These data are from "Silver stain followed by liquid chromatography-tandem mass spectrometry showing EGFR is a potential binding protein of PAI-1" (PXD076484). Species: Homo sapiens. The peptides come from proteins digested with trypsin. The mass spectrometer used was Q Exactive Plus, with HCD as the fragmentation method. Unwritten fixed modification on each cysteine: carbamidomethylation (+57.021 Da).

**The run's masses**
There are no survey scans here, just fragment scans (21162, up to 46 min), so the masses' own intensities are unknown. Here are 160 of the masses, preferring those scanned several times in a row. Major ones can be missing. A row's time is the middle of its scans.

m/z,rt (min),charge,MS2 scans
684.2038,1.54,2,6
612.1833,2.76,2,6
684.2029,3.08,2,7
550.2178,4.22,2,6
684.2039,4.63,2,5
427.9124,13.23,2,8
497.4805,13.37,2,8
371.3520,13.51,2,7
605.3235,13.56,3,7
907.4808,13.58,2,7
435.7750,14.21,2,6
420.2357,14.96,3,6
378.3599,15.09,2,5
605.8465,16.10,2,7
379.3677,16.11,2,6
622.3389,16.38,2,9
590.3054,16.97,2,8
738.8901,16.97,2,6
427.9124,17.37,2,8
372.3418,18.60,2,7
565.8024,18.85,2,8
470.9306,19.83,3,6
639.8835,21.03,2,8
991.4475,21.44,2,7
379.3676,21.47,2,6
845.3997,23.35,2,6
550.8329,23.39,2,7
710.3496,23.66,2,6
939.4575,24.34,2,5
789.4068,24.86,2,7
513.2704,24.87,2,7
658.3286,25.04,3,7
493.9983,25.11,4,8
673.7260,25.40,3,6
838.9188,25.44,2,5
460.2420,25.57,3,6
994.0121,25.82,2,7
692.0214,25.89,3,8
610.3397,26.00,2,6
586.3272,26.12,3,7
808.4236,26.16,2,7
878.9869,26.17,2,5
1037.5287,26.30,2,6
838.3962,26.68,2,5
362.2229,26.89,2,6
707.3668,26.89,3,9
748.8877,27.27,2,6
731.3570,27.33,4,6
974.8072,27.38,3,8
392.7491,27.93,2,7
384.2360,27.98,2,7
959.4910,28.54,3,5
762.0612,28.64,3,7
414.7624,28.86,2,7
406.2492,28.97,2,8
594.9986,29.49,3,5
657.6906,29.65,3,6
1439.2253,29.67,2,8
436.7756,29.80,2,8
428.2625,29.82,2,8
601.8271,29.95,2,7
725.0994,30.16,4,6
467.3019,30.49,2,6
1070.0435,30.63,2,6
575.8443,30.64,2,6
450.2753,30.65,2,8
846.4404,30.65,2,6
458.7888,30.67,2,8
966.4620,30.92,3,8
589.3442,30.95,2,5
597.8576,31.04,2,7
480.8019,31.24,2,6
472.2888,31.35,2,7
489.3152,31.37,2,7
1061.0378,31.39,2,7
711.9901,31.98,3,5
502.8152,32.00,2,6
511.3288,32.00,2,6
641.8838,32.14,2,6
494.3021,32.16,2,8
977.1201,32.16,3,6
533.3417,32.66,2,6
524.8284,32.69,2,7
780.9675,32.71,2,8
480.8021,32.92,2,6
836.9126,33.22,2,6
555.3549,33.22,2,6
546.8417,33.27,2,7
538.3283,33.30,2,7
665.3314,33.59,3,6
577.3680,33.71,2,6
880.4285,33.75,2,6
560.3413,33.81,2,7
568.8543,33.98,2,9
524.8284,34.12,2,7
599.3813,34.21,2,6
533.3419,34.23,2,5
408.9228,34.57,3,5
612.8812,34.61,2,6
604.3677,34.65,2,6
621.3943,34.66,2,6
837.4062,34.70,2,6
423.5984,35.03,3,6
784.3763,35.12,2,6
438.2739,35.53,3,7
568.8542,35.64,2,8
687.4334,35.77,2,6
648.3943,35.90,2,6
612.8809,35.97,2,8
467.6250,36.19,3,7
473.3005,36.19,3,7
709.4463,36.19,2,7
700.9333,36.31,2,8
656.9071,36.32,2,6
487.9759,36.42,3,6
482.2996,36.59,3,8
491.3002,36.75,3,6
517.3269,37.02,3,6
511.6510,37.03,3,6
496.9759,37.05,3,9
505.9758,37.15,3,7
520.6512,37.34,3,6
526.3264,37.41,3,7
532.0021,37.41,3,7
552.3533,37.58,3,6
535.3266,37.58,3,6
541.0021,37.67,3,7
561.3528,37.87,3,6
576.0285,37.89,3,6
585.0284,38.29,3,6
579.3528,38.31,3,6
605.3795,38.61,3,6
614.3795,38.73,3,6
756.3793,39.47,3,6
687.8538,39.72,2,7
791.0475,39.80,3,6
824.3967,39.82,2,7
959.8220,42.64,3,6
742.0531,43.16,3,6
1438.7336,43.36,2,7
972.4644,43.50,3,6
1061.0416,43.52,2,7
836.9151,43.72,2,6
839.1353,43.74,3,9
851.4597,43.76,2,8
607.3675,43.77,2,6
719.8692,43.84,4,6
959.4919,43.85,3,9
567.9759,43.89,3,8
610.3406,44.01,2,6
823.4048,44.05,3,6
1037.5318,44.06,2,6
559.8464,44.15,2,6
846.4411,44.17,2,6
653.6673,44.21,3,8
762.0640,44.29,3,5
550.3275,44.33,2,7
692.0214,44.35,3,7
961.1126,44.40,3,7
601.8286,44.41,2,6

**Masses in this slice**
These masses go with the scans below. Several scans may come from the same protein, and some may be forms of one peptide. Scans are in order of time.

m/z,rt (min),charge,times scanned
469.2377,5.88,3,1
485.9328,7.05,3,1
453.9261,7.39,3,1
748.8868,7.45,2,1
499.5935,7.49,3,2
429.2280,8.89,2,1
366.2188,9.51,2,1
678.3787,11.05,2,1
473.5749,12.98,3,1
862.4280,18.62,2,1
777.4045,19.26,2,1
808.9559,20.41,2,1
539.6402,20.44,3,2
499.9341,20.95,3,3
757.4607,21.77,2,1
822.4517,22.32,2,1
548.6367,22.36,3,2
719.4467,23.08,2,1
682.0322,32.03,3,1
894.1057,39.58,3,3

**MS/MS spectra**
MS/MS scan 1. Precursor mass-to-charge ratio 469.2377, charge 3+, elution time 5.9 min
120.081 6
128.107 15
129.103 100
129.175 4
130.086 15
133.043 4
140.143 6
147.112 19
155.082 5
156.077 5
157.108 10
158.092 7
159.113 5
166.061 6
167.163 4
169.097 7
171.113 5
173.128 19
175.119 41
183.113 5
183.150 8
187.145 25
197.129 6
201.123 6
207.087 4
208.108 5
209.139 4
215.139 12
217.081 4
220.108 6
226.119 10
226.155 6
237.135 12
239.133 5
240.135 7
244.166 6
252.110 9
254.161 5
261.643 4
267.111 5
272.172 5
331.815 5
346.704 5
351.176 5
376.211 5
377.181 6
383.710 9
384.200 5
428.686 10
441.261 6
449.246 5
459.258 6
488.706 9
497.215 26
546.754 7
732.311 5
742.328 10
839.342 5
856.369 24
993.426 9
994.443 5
What it could be:
  VTIVHNNNHSDR [0.99]
Protein: Neuralized-like protein 4 (NEURL4, Q96JN8)
Explained peaks: 157.108 = y1-H2O+ | 158.092 = y1-NH3+ | 173.128 = a2+ | 175.119 = y1+ | 183.113 = b2-H2O+ | 201.123 = b2+ | 351.176 = int VHN | 377.181 = y3+ | 428.686 = y7++ | 488.706 = y8-NH3++ | 497.215 = y8++ | 546.754 = y9++ | 742.328 = y6+ | 839.342 = y7-NH3+ | 856.369 = y7+ | 993.426 = y8+

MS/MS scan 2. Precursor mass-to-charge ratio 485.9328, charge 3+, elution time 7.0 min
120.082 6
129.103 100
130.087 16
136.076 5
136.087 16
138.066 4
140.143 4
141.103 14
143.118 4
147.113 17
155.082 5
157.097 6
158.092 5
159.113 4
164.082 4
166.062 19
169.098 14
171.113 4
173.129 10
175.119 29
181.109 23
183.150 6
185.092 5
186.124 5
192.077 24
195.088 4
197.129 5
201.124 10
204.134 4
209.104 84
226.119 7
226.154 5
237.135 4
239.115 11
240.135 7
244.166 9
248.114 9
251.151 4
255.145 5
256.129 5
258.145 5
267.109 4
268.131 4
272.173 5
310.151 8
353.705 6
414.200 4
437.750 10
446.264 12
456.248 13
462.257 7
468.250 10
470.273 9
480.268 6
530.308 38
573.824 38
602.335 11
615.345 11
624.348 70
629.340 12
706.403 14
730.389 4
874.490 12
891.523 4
What it could be:
  AHTSPAPAPRPTPR [0.99]
Protein: Arf-GAP with Rho-GAP domain, ANK repeat and PH domain-containing protein 1 (ARAP1, Q96P48)
Explained peaks: 141.103 = int PA-CO | 157.097 = int SP-CO | 158.092 = y1-NH3+ | 169.098 = int PA | 175.119 = y1+ | 181.109 = a2+ | 185.092 = int SP | 209.104 = b2+ | 239.115 = int HT | 240.135 = int APA | 255.145 = y2-NH3+ | 256.129 = int SPA | 272.173 = y2+ | 310.151 = b3+ | 353.705 = y6-NH3++ | 437.750 = y8-NH3++ | 446.264 = y8++ | 462.257 = y13+++ | 470.273 = y4+ | 530.308 = y10++ | 573.824 = y11++ | 615.345 = y12-H2O++ | 624.348 = y12++ | 706.403 = y6-NH3+ | 874.490 = y8-NH3+ | 891.523 = y8+

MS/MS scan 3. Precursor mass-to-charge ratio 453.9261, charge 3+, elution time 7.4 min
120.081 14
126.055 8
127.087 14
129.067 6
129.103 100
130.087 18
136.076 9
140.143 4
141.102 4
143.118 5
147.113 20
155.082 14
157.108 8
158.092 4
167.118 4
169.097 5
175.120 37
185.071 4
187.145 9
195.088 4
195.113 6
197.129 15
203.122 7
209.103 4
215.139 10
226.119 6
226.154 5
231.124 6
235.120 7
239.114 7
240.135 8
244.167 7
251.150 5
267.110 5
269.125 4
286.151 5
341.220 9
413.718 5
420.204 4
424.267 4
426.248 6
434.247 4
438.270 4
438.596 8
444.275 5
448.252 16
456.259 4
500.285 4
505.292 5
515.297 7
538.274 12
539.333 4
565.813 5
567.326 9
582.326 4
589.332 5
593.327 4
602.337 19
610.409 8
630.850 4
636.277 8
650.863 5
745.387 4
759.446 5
What it could be:
  RPAVIREPHER [0.90]
Protein: Ribosome biogenesis protein BMS1 homolog (BMS1, Q14692)
Explained peaks: 157.108 = y1-H2O+ | 158.092 = y1-NH3+ | 175.120 = y1+ | 286.151 = y2-H2O+ | 424.267 = b4+ | 448.252 = prec-NH3+++ | 538.274 = y4+ | 593.327 = b10++ | 602.337 = y10++

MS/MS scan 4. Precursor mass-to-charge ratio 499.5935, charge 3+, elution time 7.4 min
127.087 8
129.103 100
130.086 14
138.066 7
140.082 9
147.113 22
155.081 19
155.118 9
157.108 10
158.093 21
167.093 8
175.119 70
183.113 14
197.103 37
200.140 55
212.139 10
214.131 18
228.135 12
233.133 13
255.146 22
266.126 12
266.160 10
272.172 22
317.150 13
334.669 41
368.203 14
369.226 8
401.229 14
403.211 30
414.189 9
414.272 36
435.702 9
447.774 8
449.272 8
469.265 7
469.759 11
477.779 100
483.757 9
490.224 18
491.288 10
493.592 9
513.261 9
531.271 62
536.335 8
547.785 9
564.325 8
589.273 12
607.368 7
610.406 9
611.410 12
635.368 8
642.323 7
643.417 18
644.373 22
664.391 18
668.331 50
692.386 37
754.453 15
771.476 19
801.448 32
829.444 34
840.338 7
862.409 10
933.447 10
What it could be:
  GRPGPVAGHHQMPR [0.99]
Protein: Protein transport protein Sec31A (SEC31A, O94979)
Explained peaks: 127.087 = int PG-CO | 155.081 = int PG | 157.108 = y1-H2O+ | 158.093 = y1-NH3+ | 175.119 = y1+ | 197.103 = b2-NH3+ | 214.131 = b2+ | 228.135 = int VAG | 233.133 = b5++ | 255.146 = y2-NH3+ | 266.126 = int HQ | 272.172 = y2+ | 334.669 = y5++ | 368.203 = b4+ | 403.211 = y3+ | 483.757 = b10++ | 493.592 = prec-H2O+++ | 513.261 = y4-H2O+ | 531.271 = y4+ | 536.335 = a6+ | 547.785 = b11++ | 564.325 = b6+ | 607.368 = a7+ | 635.368 = b7+ | 642.323 = y12++ | 664.391 = a8+ | 668.331 = y5+ | 692.386 = b8+ | 801.448 = a9+ | 829.444 = b9+ | 862.409 = y7+ | 933.447 = y8+

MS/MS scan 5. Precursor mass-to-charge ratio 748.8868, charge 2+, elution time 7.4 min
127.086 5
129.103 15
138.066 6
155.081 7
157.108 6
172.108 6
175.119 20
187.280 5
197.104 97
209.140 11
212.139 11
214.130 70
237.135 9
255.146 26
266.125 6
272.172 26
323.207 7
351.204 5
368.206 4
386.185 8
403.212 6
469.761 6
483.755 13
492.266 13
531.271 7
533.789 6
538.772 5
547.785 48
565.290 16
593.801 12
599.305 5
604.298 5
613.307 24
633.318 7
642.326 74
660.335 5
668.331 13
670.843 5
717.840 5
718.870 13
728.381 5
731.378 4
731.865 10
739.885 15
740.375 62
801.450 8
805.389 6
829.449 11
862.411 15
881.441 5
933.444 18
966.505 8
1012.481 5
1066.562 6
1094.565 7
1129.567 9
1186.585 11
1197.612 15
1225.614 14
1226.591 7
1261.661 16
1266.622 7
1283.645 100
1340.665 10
The same neutral mass as scan 4, at another charge and at about the same time. The peaks in common include that scan's y1+, y2+, y3+, y4+, y5+, y7+, y8+ and y12++.
What it could be:
  GRPGPVAGHHQMPR [0.99]
Protein: Protein transport protein Sec31A (SEC31A, O94979)
Explained peaks: 127.086 = int PG-CO | 155.081 = int PG | 157.108 = y1-H2O+ | 175.119 = y1+ | 197.104 = b2-NH3+ | 214.130 = b2+ | 255.146 = y2-NH3+ | 266.125 = int HQ | 272.172 = y2+ | 351.204 = int PGPV | 368.206 = b4+ | 386.185 = y3-NH3+ | 403.212 = y3+ | 483.755 = b10++ | 531.271 = y4+ | 538.772 = b11-H2O++ | 547.785 = b11++ | 565.290 = y10++ | 593.801 = y11++ | 599.305 = int PVAGHH | 604.298 = b12-H2O++ | 613.307 = b12++ | 642.326 = y12++ | 668.331 = y5+ | 739.885 = prec-H2O++ | 740.375 = prec-NH3++ | 801.450 = a9+ | 805.389 = y6+ | 829.449 = b9+ | 862.411 = y7+ | 933.444 = y8+ | 966.505 = b10+ | 1066.562 = a11+ | 1094.565 = b11+ | 1129.567 = y10+ | 1186.585 = y11+ | 1197.612 = a12+ | 1225.614 = b12+ | 1266.622 = y12-NH3+ | 1283.645 = y12+

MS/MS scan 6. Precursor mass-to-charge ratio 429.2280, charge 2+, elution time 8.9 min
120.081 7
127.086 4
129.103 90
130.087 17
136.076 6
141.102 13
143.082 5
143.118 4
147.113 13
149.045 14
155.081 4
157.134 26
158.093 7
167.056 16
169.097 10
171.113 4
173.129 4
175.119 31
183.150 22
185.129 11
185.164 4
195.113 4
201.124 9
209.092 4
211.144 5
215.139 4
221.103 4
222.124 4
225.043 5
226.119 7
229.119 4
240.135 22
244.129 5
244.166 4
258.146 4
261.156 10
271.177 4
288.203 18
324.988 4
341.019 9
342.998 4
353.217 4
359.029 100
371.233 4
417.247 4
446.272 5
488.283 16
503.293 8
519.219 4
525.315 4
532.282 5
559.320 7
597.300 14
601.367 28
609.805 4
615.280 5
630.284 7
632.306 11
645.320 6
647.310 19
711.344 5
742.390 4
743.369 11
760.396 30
What it could be:
  PLDRDNK [0.98]
Protein: DNA damage-binding protein 1 (DDB1, Q16531)
Explained peaks: 129.103 = y1-H2O+ | 130.087 = y1-NH3+ | 147.113 = y1+ | 183.150 = a2+ | 211.144 = b2+ | 244.129 = y2-NH3+ | 261.156 = y2+ | 532.282 = y4+ | 597.300 = b5+ | 630.284 = y5-NH3+ | 647.310 = y5+ | 711.344 = b6+ | 742.390 = y6-H2O+ | 743.369 = y6-NH3+ | 760.396 = y6+

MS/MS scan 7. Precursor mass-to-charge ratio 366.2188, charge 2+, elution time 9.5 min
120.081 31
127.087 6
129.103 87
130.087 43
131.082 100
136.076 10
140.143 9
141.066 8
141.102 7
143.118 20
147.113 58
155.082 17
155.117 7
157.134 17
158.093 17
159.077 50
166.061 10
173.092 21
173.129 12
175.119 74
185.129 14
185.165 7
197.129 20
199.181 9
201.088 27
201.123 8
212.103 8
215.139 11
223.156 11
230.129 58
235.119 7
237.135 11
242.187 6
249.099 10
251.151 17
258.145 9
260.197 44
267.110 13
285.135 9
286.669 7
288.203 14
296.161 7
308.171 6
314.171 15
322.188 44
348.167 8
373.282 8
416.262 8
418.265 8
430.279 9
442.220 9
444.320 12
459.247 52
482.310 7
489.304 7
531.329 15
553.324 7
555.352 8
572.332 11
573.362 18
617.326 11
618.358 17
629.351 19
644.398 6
What it could be:
  SAEAILK [0.50]
  SAEALLK [0.50]
I/L variants: identical fragment masses.
Protein: Spectrin alpha chain, non-erythrocytic 1 (SPTAN1, Q13813) (or a close relative)
Explained peaks for the leading candidate: 129.103 = y1-H2O+ | 130.087 = y1-NH3+ | 131.082 = a2+ | 141.066 = b2-H2O+ | 147.113 = y1+ | 159.077 = b2+ | 242.187 = y2-H2O+ | 260.197 = y2+ | 296.161 = int EAI-H2O | 314.171 = int EAI | 373.282 = y3+ | 444.320 = y4+ | 555.352 = y5-H2O+ | 573.362 = y5+ | 644.398 = y6+

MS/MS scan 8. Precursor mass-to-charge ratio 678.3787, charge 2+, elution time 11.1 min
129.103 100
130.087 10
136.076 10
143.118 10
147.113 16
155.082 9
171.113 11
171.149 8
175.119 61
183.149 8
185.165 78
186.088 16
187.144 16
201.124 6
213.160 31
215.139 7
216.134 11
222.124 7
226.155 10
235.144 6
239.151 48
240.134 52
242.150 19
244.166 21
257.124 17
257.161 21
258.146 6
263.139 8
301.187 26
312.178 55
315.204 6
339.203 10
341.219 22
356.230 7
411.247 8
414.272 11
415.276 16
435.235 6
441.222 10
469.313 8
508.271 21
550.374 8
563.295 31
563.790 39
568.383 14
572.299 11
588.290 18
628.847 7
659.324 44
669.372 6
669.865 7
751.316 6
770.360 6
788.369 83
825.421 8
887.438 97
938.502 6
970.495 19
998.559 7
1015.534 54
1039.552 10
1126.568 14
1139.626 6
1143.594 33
What it could be:
  VIQKVEAFEHR [0.99]
Protein: Exosome RNA helicase MTR4 (MTREX, P42285)
Explained peaks: 175.119 = y1+ | 185.165 = a2+ | 213.160 = b2+ | 242.150 = int IQ | 257.161 = int QK | 312.178 = y2+ | 341.219 = b3+ | 356.230 = int QKV | 441.222 = y3+ | 469.313 = b4+ | 508.271 = y8++ | 550.374 = b5-H2O+ | 563.295 = y9-H2O++ | 563.790 = y9-NH3++ | 568.383 = b5+ | 572.299 = y9++ | 588.290 = y4+ | 628.847 = y10++ | 659.324 = y5+ | 669.372 = prec-H2O++ | 669.865 = prec-NH3++ | 770.360 = y6-H2O+ | 788.369 = y6+ | 887.438 = y7+ | 1015.534 = y8+ | 1126.568 = y9-NH3+ | 1143.594 = y9+
Probable second peptide in the scan: SKVTLLEGDHVR, 2+, precursor 677.38. Ions: 216.134 = b2+ | 315.204 = b3+ | 411.247 = y3+ | 825.421 = y7+ | 938.502 = y8+ | 1039.552 = y9+

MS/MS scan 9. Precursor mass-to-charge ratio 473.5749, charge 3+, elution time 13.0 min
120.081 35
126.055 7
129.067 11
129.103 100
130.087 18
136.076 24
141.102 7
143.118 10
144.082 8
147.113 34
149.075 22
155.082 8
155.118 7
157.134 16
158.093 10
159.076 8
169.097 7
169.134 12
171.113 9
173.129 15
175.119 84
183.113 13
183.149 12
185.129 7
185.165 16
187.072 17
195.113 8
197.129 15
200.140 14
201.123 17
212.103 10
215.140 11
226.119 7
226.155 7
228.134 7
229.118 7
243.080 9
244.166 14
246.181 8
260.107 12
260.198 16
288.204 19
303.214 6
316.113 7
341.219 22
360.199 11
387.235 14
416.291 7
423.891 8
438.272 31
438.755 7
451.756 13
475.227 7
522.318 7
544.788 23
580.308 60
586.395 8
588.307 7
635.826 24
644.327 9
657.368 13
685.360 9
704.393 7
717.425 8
What it could be:
  MQAGEEVTELRR [0.99]
Protein: RNA-binding protein 26 (RBM26, Q5T8P6)
Explained peaks: 158.093 = y1-NH3+ | 175.119 = y1+ | 243.080 = b2-NH3+ | 260.107 = b2+ | 316.113 = int GEE | 387.235 = y6++ | 451.756 = y7++ | 544.788 = y9++ | 580.308 = y10++ | 635.826 = y11-NH3++ | 657.368 = y5-NH3+

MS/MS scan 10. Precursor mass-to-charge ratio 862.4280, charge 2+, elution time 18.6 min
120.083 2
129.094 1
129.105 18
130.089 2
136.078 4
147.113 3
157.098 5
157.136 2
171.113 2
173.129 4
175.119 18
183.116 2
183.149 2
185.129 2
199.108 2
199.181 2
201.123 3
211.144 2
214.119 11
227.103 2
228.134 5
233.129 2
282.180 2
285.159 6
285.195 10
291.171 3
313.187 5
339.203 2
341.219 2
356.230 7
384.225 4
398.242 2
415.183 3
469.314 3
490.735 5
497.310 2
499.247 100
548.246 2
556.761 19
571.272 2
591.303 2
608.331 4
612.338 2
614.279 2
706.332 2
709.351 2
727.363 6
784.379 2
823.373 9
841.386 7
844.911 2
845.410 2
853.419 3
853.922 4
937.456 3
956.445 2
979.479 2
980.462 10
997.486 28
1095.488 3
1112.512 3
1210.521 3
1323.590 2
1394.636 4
What it could be:
  GVGVALDDPYENYRR [0.99]
Protein: Calcium homeostasis endoplasmic reticulum protein (CHERP, Q8IWX8)
Explained peaks: 129.105 = a2+ | 136.078 = imm. Y | 157.098 = b2+ | 171.113 = int VA | 175.119 = y1+ | 185.129 = int AL | 214.119 = b3+ | 228.134 = int GVA | 285.195 = a4+ | 313.187 = b4+ | 341.219 = int GVAL | 356.230 = a5+ | 384.225 = b5+ | 415.183 = int ALDD | 469.314 = a6+ | 490.735 = y7-NH3++ | 497.310 = b6+ | 499.247 = y7++ | 548.246 = y8-NH3++ | 556.761 = y8++ | 591.303 = y4-NH3+ | 608.331 = y4+ | 612.338 = b7+ | 614.279 = y9++ | 706.332 = y11++ | 709.351 = b8-H2O+ | 727.363 = b8+ | 784.379 = y13++ | 823.373 = int PYENYR | 853.419 = prec-H2O++ | 853.922 = prec-H2O++ M+1 | 979.479 = y7-H2O+ | 980.462 = y7-NH3+ | 997.486 = y7+ | 1095.488 = y8-NH3+ | 1112.512 = y8+ | 1210.521 = y9-NH3+ | 1323.590 = y10-NH3+ | 1394.636 = y11-NH3+

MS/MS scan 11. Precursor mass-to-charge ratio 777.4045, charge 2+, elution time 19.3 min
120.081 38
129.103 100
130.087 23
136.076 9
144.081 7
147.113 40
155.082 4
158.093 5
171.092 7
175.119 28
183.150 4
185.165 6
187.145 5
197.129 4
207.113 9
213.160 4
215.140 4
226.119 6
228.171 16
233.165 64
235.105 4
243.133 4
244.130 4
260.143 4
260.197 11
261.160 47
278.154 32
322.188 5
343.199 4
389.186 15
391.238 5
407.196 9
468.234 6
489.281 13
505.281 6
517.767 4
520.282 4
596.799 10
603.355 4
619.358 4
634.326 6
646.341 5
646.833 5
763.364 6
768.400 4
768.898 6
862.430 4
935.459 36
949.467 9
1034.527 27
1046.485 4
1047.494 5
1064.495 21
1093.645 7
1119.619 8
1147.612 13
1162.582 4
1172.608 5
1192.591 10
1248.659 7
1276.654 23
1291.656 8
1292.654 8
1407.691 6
What it could be:
  RLGFATSSDVIEMK [0.90]
Protein: Exosome RNA helicase MTR4 (MTREX, P42285)
Explained peaks: 120.081 = imm. F | 129.103 = y1-H2O+ | 130.087 = y1-NH3+ | 147.113 = y1+ | 260.143 = y2-H2O+ | 278.154 = y2+ | 389.186 = y3-H2O+ | 407.196 = y3+ | 468.234 = b9++ | 517.767 = b10++ | 520.282 = y4+ | 768.400 = prec-H2O++ | 768.898 = prec-NH3++ | 935.459 = b9+ | 1034.527 = b10+ | 1119.619 = a11+ | 1147.612 = b11+ | 1248.659 = a12+ | 1276.654 = b12+ | 1407.691 = b13+

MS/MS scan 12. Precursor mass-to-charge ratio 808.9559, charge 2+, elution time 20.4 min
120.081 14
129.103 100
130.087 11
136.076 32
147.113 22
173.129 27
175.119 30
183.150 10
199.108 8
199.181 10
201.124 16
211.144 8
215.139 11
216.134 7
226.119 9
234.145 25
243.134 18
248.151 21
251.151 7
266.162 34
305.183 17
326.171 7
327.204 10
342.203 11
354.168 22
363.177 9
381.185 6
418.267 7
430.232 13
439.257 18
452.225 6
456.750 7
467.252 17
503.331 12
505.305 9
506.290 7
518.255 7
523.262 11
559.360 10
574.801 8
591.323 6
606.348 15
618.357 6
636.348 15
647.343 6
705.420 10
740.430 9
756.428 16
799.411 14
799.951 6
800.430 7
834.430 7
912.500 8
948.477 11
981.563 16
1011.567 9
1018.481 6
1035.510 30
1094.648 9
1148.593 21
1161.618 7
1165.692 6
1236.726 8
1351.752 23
What it could be:
  HKDAAIYLVTSLASK [0.99]
Protein: Exportin-2 (CSE1L, P55060)
Explained peaks: 129.103 = y1-H2O+ | 130.087 = y1-NH3+ | 136.076 = imm. Y | 147.113 = y1+ | 173.129 = int VT-CO | 201.124 = int VT | 216.134 = y2-H2O+ | 234.145 = y2+ | 248.151 = b2-H2O+ | 266.162 = b2+ | 305.183 = y3+ | 363.177 = b3-H2O+ | 381.185 = b3+ | 418.267 = y4+ | 452.225 = b4+ | 456.750 = b8++ | 505.305 = y5+ | 506.290 = b9++ | 523.262 = b5+ | 591.323 = b11-H2O++ | 606.348 = y6+ | 636.348 = b6+ | 705.420 = y7+ | 740.430 = y14++ | 799.411 = b7+ | 799.951 = prec-H2O++ | 912.500 = b8+ | 981.563 = y9+ | 1011.567 = b9+ | 1094.648 = y10+ | 1165.692 = y11+ | 1236.726 = y12+ | 1351.752 = y13+

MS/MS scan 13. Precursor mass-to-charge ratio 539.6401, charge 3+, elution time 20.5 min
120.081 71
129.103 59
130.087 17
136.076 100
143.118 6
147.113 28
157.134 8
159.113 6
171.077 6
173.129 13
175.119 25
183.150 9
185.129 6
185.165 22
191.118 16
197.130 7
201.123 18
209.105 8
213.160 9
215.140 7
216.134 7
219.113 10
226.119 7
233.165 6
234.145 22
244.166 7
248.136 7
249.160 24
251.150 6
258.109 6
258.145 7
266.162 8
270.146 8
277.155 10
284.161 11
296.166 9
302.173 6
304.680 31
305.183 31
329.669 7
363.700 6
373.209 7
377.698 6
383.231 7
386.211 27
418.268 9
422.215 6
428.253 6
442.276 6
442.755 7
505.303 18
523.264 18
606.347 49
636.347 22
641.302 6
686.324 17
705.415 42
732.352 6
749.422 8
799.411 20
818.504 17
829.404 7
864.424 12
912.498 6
Same neutral mass as scan 12, at another charge and at about the same time. The peaks in common include scan 12's b8+, y1+, y2+, y3+, y4+, y5+, y6+ and y7+.
What it could be:
  HKDAAIYLVTSLASK [0.99]
Protein: Exportin-2 (CSE1L, P55060)
Explained peaks: 129.103 = y1-H2O+ | 130.087 = y1-NH3+ | 136.076 = imm. Y | 147.113 = y1+ | 157.134 = int AI-CO | 185.129 = int AI | 185.165 = int LV-CO | 201.123 = y4-NH3++ | 213.160 = int LV | 216.134 = y2-H2O+ | 234.145 = y2+ | 249.160 = int IY-CO | 258.109 = int DAA | 266.162 = b2+ | 277.155 = int IY | 284.161 = int TSL-H2O | 302.173 = int TSL | 305.183 = y3+ | 373.209 = int TSLA | 418.268 = y4+ | 505.303 = y5+ | 523.264 = b5+ | 606.347 = y6+ | 636.347 = b6+ | 705.415 = y7+ | 799.411 = b7+ | 818.504 = y8+ | 912.498 = b8+

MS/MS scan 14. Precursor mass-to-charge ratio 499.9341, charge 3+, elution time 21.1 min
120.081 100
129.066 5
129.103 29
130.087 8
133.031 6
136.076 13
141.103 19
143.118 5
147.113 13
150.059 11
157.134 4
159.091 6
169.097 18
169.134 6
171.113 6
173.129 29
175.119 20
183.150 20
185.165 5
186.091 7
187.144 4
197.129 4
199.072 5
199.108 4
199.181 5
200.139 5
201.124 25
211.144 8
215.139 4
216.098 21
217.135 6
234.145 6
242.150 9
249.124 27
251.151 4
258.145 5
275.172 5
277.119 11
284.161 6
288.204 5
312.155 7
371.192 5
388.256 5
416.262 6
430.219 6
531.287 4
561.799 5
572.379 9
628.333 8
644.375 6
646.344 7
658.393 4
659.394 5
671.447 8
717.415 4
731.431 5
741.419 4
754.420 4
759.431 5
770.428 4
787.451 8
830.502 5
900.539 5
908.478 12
What it could be:
  LLSSSASTFEQSIK [0.60]
  TLIEM[Oxidation]YKTQVQK [0.05]
  another sequence or form [0.35]
More than one sequence is compatible with the scan.
Protein: Meckelin (TMEM67, Q5HYA8), if the peptide is right
Explained peaks for the leading candidate: 120.081 = imm. F | 129.103 = y1-H2O+ | 130.087 = y1-NH3+ | 147.113 = y1+ | 199.181 = a2+ | 628.333 = b7-H2O+ | 646.344 = b7+

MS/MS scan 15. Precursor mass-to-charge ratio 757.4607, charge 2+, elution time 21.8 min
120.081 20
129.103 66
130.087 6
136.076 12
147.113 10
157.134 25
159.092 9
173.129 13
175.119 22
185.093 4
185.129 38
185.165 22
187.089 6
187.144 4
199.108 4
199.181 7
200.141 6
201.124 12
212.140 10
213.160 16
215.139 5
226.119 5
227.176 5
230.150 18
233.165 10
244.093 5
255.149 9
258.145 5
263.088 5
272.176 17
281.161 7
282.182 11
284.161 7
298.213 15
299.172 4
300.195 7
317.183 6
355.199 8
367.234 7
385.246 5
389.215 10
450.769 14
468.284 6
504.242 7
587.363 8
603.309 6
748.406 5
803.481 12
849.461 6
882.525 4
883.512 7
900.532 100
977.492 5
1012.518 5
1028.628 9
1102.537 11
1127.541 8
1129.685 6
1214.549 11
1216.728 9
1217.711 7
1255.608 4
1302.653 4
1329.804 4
What it could be:
  AILSTKPPGTFLLR [0.99]
Protein: Signal transducer and activator of transcription 3 (STAT3, P40763)
Explained peaks: 120.081 = imm. F | 157.134 = a2+ | 173.129 = int LS-CO | 175.119 = y1+ | 185.129 = b2+ | 199.181 = int IL-CO | 201.124 = int LS | 212.140 = int TK-H2O | 227.176 = int IL | 230.150 = int TK | 298.213 = b3+ | 299.172 = int STK-H2O | 317.183 = int STK | 367.234 = b4-H2O+ | 385.246 = b4+ | 450.769 = y8++ | 468.284 = b5-H2O+ | 803.481 = y7+ | 882.525 = y8-H2O+ | 883.512 = y8-NH3+ | 900.532 = y8+ | 1028.628 = y9+ | 1129.685 = y10+ | 1329.804 = y12+
Probable second peptide in the scan: LVSIGAEEIVDGNAK, 2+, precursor 757.91. Ions: 147.113 = y1+ | 213.160 = b2+ | 300.195 = b3+ | 389.215 = y4+ | 504.242 = y5+ | 603.309 = y6+ | 1102.537 = y11+ | 1302.653 = y13+

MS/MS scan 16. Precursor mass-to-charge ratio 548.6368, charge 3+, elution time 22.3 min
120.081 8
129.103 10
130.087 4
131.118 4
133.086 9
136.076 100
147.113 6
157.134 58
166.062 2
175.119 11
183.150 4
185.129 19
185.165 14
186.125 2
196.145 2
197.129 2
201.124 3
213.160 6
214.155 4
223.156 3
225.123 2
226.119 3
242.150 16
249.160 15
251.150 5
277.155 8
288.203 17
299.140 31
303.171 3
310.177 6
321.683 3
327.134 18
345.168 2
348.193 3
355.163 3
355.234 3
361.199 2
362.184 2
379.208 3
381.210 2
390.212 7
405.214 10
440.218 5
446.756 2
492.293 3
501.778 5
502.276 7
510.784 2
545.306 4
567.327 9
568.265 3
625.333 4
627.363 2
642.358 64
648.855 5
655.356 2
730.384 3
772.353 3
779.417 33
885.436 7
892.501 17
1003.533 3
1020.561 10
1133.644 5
What it could be:
  ALYYLQIHPQELR [0.99]
Protein: DNA damage-binding protein 1 (DDB1, Q16531)
Explained peaks: 136.076 = imm. Y | 157.134 = a2+ | 175.119 = y1+ | 185.129 = b2+ | 214.155 = int LQ-CO | 223.156 = int IH-CO | 226.119 = int PQ | 242.150 = int LQ | 249.160 = int LY-CO | 251.150 = int IH | 277.155 = int LY | 288.203 = y2+ | 299.140 = int YY-CO | 321.683 = y5++ | 327.134 = int YY | 348.193 = b3+ | 355.163 = int PQE | 355.234 = int LQI | 379.208 = int QIH | 381.210 = y6-H2O++ | 390.212 = y6++ | 405.214 = int YLQ | 440.218 = int LYY | 446.756 = y7++ | 492.293 = int LQIH | 501.778 = b8++ | 502.276 = y8-NH3++ | 510.784 = y8++ | 545.306 = y4+ | 567.327 = y9++ | 625.333 = y5-NH3+ | 642.358 = y5+ | 648.855 = y10++ | 730.384 = y11++ | 779.417 = y6+ | 892.501 = y7+ | 1003.533 = y8-NH3+ | 1020.561 = y8+ | 1133.644 = y9+

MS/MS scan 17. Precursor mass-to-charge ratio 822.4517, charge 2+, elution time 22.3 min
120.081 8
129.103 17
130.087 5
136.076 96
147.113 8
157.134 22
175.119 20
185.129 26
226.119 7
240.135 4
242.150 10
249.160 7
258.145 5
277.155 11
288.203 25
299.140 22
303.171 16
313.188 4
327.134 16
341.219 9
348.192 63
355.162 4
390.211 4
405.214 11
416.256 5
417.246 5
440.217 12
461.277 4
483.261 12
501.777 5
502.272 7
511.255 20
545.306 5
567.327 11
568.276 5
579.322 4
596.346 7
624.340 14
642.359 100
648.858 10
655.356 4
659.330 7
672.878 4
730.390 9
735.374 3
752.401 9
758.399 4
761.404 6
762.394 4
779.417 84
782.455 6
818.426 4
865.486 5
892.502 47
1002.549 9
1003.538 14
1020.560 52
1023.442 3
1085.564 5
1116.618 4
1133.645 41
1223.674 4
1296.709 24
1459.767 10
Same neutral mass as scan 16, at another charge and at about the same time. The peaks in common include that scan's y6+, y6++, y7+, y8+, y9+, y9++, y10++ and y11++.
What it could be:
  ALYYLQIHPQELR [0.99]
Protein: DNA damage-binding protein 1 (DDB1, Q16531)
Explained peaks: 136.076 = imm. Y | 157.134 = a2+ | 175.119 = y1+ | 185.129 = b2+ | 226.119 = int PQ | 242.150 = int LQ | 249.160 = int LY-CO | 277.155 = int LY | 288.203 = y2+ | 299.140 = int YY-CO | 327.134 = int YY | 348.192 = b3+ | 355.162 = int PQE | 390.211 = y6++ | 405.214 = int YLQ | 417.246 = y3+ | 440.217 = int LYY | 483.261 = a4+ | 501.777 = b8++ | 502.272 = y8-NH3++ | 511.255 = b4+ | 545.306 = y4+ | 567.327 = y9++ | 568.276 = int YYLQ | 596.346 = a5+ | 624.340 = b5+ | 642.359 = y5+ | 648.858 = y10++ | 730.390 = y11++ | 735.374 = b6-NH3+ | 752.401 = b6+ | 761.404 = y6-H2O+ | 762.394 = y6-NH3+ | 779.417 = y6+ | 865.486 = b7+ | 892.502 = y7+ | 1002.549 = b8+ | 1003.538 = y8-NH3+ | 1020.560 = y8+ | 1116.618 = y9-NH3+ | 1133.645 = y9+ | 1296.709 = y10+ | 1459.767 = y11+

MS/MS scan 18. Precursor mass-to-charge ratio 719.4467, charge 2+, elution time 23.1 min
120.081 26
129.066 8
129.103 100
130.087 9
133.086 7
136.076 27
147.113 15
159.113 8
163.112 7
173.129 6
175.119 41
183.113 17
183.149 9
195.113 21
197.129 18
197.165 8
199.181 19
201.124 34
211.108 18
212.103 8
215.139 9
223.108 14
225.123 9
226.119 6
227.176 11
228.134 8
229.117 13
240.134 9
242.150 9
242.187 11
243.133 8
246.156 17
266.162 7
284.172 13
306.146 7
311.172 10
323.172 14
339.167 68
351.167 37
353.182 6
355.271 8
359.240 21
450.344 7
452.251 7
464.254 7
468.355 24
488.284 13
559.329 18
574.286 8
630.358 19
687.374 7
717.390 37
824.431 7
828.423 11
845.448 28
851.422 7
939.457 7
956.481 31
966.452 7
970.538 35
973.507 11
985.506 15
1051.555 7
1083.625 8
What it could be:
  ILKLPSFELLHK [0.90]
Protein: DNA damage-binding protein 1 (DDB1, Q16531)
Explained peaks: 120.081 = imm. F | 129.103 = y1-H2O+ | 130.087 = y1-NH3+ | 147.113 = y1+ | 199.181 = a2+ | 227.176 = b2+ | 266.162 = y2-H2O+ | 284.172 = y2+ | 355.271 = b3+ | 450.344 = b4-H2O+ | 468.355 = b4+ | 970.538 = y8+ | 1083.625 = y9+

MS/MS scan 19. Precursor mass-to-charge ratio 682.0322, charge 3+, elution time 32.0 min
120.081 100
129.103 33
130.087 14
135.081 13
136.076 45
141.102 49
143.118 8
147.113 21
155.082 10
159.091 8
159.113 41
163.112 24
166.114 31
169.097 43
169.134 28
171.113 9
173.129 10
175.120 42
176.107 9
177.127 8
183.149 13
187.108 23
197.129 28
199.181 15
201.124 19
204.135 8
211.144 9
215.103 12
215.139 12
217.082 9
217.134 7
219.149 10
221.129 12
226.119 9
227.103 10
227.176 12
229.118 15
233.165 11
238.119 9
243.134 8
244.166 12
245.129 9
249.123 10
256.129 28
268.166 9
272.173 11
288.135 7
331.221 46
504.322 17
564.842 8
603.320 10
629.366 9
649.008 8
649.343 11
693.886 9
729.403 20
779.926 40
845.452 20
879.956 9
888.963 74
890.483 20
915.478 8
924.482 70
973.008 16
What it could be:
  VPASMTAEELTLEILDRR [0.99]
Protein: Arf-GAP with Rho-GAP domain, ANK repeat and PH domain-containing protein 1 (ARAP1, Q96P48)
Explained peaks: 166.114 = y2++ | 169.134 = a2+ | 175.120 = y1+ | 197.129 = b2+ | 238.119 = int PAS-H2O | 256.129 = int PAS | 268.166 = b3+ | 331.221 = y2+ | 564.842 = y9++ | 629.366 = y10++ | 649.008 = y17+++ | 649.343 = y17+++ M+1 | 693.886 = y11++ | 729.403 = y12++ | 779.926 = y13++ | 845.452 = y14++ | 879.956 = y15-H2O++ | 888.963 = y15++ | 915.478 = y16-H2O++ | 924.482 = y16++ | 973.008 = y17++

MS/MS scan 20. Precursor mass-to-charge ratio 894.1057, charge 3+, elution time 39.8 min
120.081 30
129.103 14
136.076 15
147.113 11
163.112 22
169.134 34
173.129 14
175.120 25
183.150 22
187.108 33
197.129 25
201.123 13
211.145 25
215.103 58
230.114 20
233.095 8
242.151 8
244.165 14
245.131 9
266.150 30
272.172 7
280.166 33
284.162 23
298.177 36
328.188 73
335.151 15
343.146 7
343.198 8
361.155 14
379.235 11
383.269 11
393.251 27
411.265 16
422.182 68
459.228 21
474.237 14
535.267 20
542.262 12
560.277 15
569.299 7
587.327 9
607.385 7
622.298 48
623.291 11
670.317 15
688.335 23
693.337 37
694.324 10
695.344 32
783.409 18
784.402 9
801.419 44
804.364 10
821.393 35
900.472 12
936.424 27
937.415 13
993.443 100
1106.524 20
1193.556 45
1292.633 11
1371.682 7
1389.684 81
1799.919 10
What it could be: unknown

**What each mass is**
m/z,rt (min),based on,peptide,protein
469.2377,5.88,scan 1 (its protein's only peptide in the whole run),VTIVHNNNHSDR,NEURL4 (rests on one peptide)
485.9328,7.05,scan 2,AHTSPAPAPRPTPR,ARAP1
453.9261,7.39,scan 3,RPAVIREPHER,BMS1
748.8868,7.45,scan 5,GRPGPVAGHHQMPR,SEC31A
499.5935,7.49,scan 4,GRPGPVAGHHQMPR,SEC31A
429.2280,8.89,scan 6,PLDRDNK,DDB1
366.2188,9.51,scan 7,SAEAILK (I or L uncertain),SPTAN1 (or a close relative)
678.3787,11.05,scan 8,VIQKVEAFEHR,MTREX
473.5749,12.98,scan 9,MQAGEEVTELRR,RBM26
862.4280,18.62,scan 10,GVGVALDDPYENYRR,CHERP
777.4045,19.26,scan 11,RLGFATSSDVIEMK,MTREX
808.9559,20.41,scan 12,HKDAAIYLVTSLASK,CSE1L
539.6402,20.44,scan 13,HKDAAIYLVTSLASK,CSE1L
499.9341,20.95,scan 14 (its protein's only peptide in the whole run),LLSSSASTFEQSIK (uncertain),"TMEM67, if the peptide is right (rests on one peptide)"
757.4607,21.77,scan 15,AILSTKPPGTFLLR,STAT3
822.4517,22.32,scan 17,ALYYLQIHPQELR,DDB1
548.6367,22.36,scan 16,ALYYLQIHPQELR,DDB1
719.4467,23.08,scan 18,ILKLPSFELLHK,DDB1
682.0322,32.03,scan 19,VPASMTAEELTLEILDRR,ARAP1
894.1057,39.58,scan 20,not assigned,-

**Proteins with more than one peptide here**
- Scans 2 and 19: 2 peptides of Arf-GAP with Rho-GAP domain, ANK repeat and PH domain-containing protein 1 (ARAP1, Q96P48). These scans cover residues 67-80 and 1193-1210 of its 1450 residues.
- Scans 6, 16, 17 and 18: 3 peptides of DNA damage-binding protein 1 (DDB1, Q16531). These scans cover residues 144-150, 515-527 and 568-579 of its 1140 residues.
- Scans 8 and 11: 2 peptides of Exosome RNA helicase MTR4 (MTREX, P42285). These scans cover residues 793-803 and 860-873 of its 1042 residues.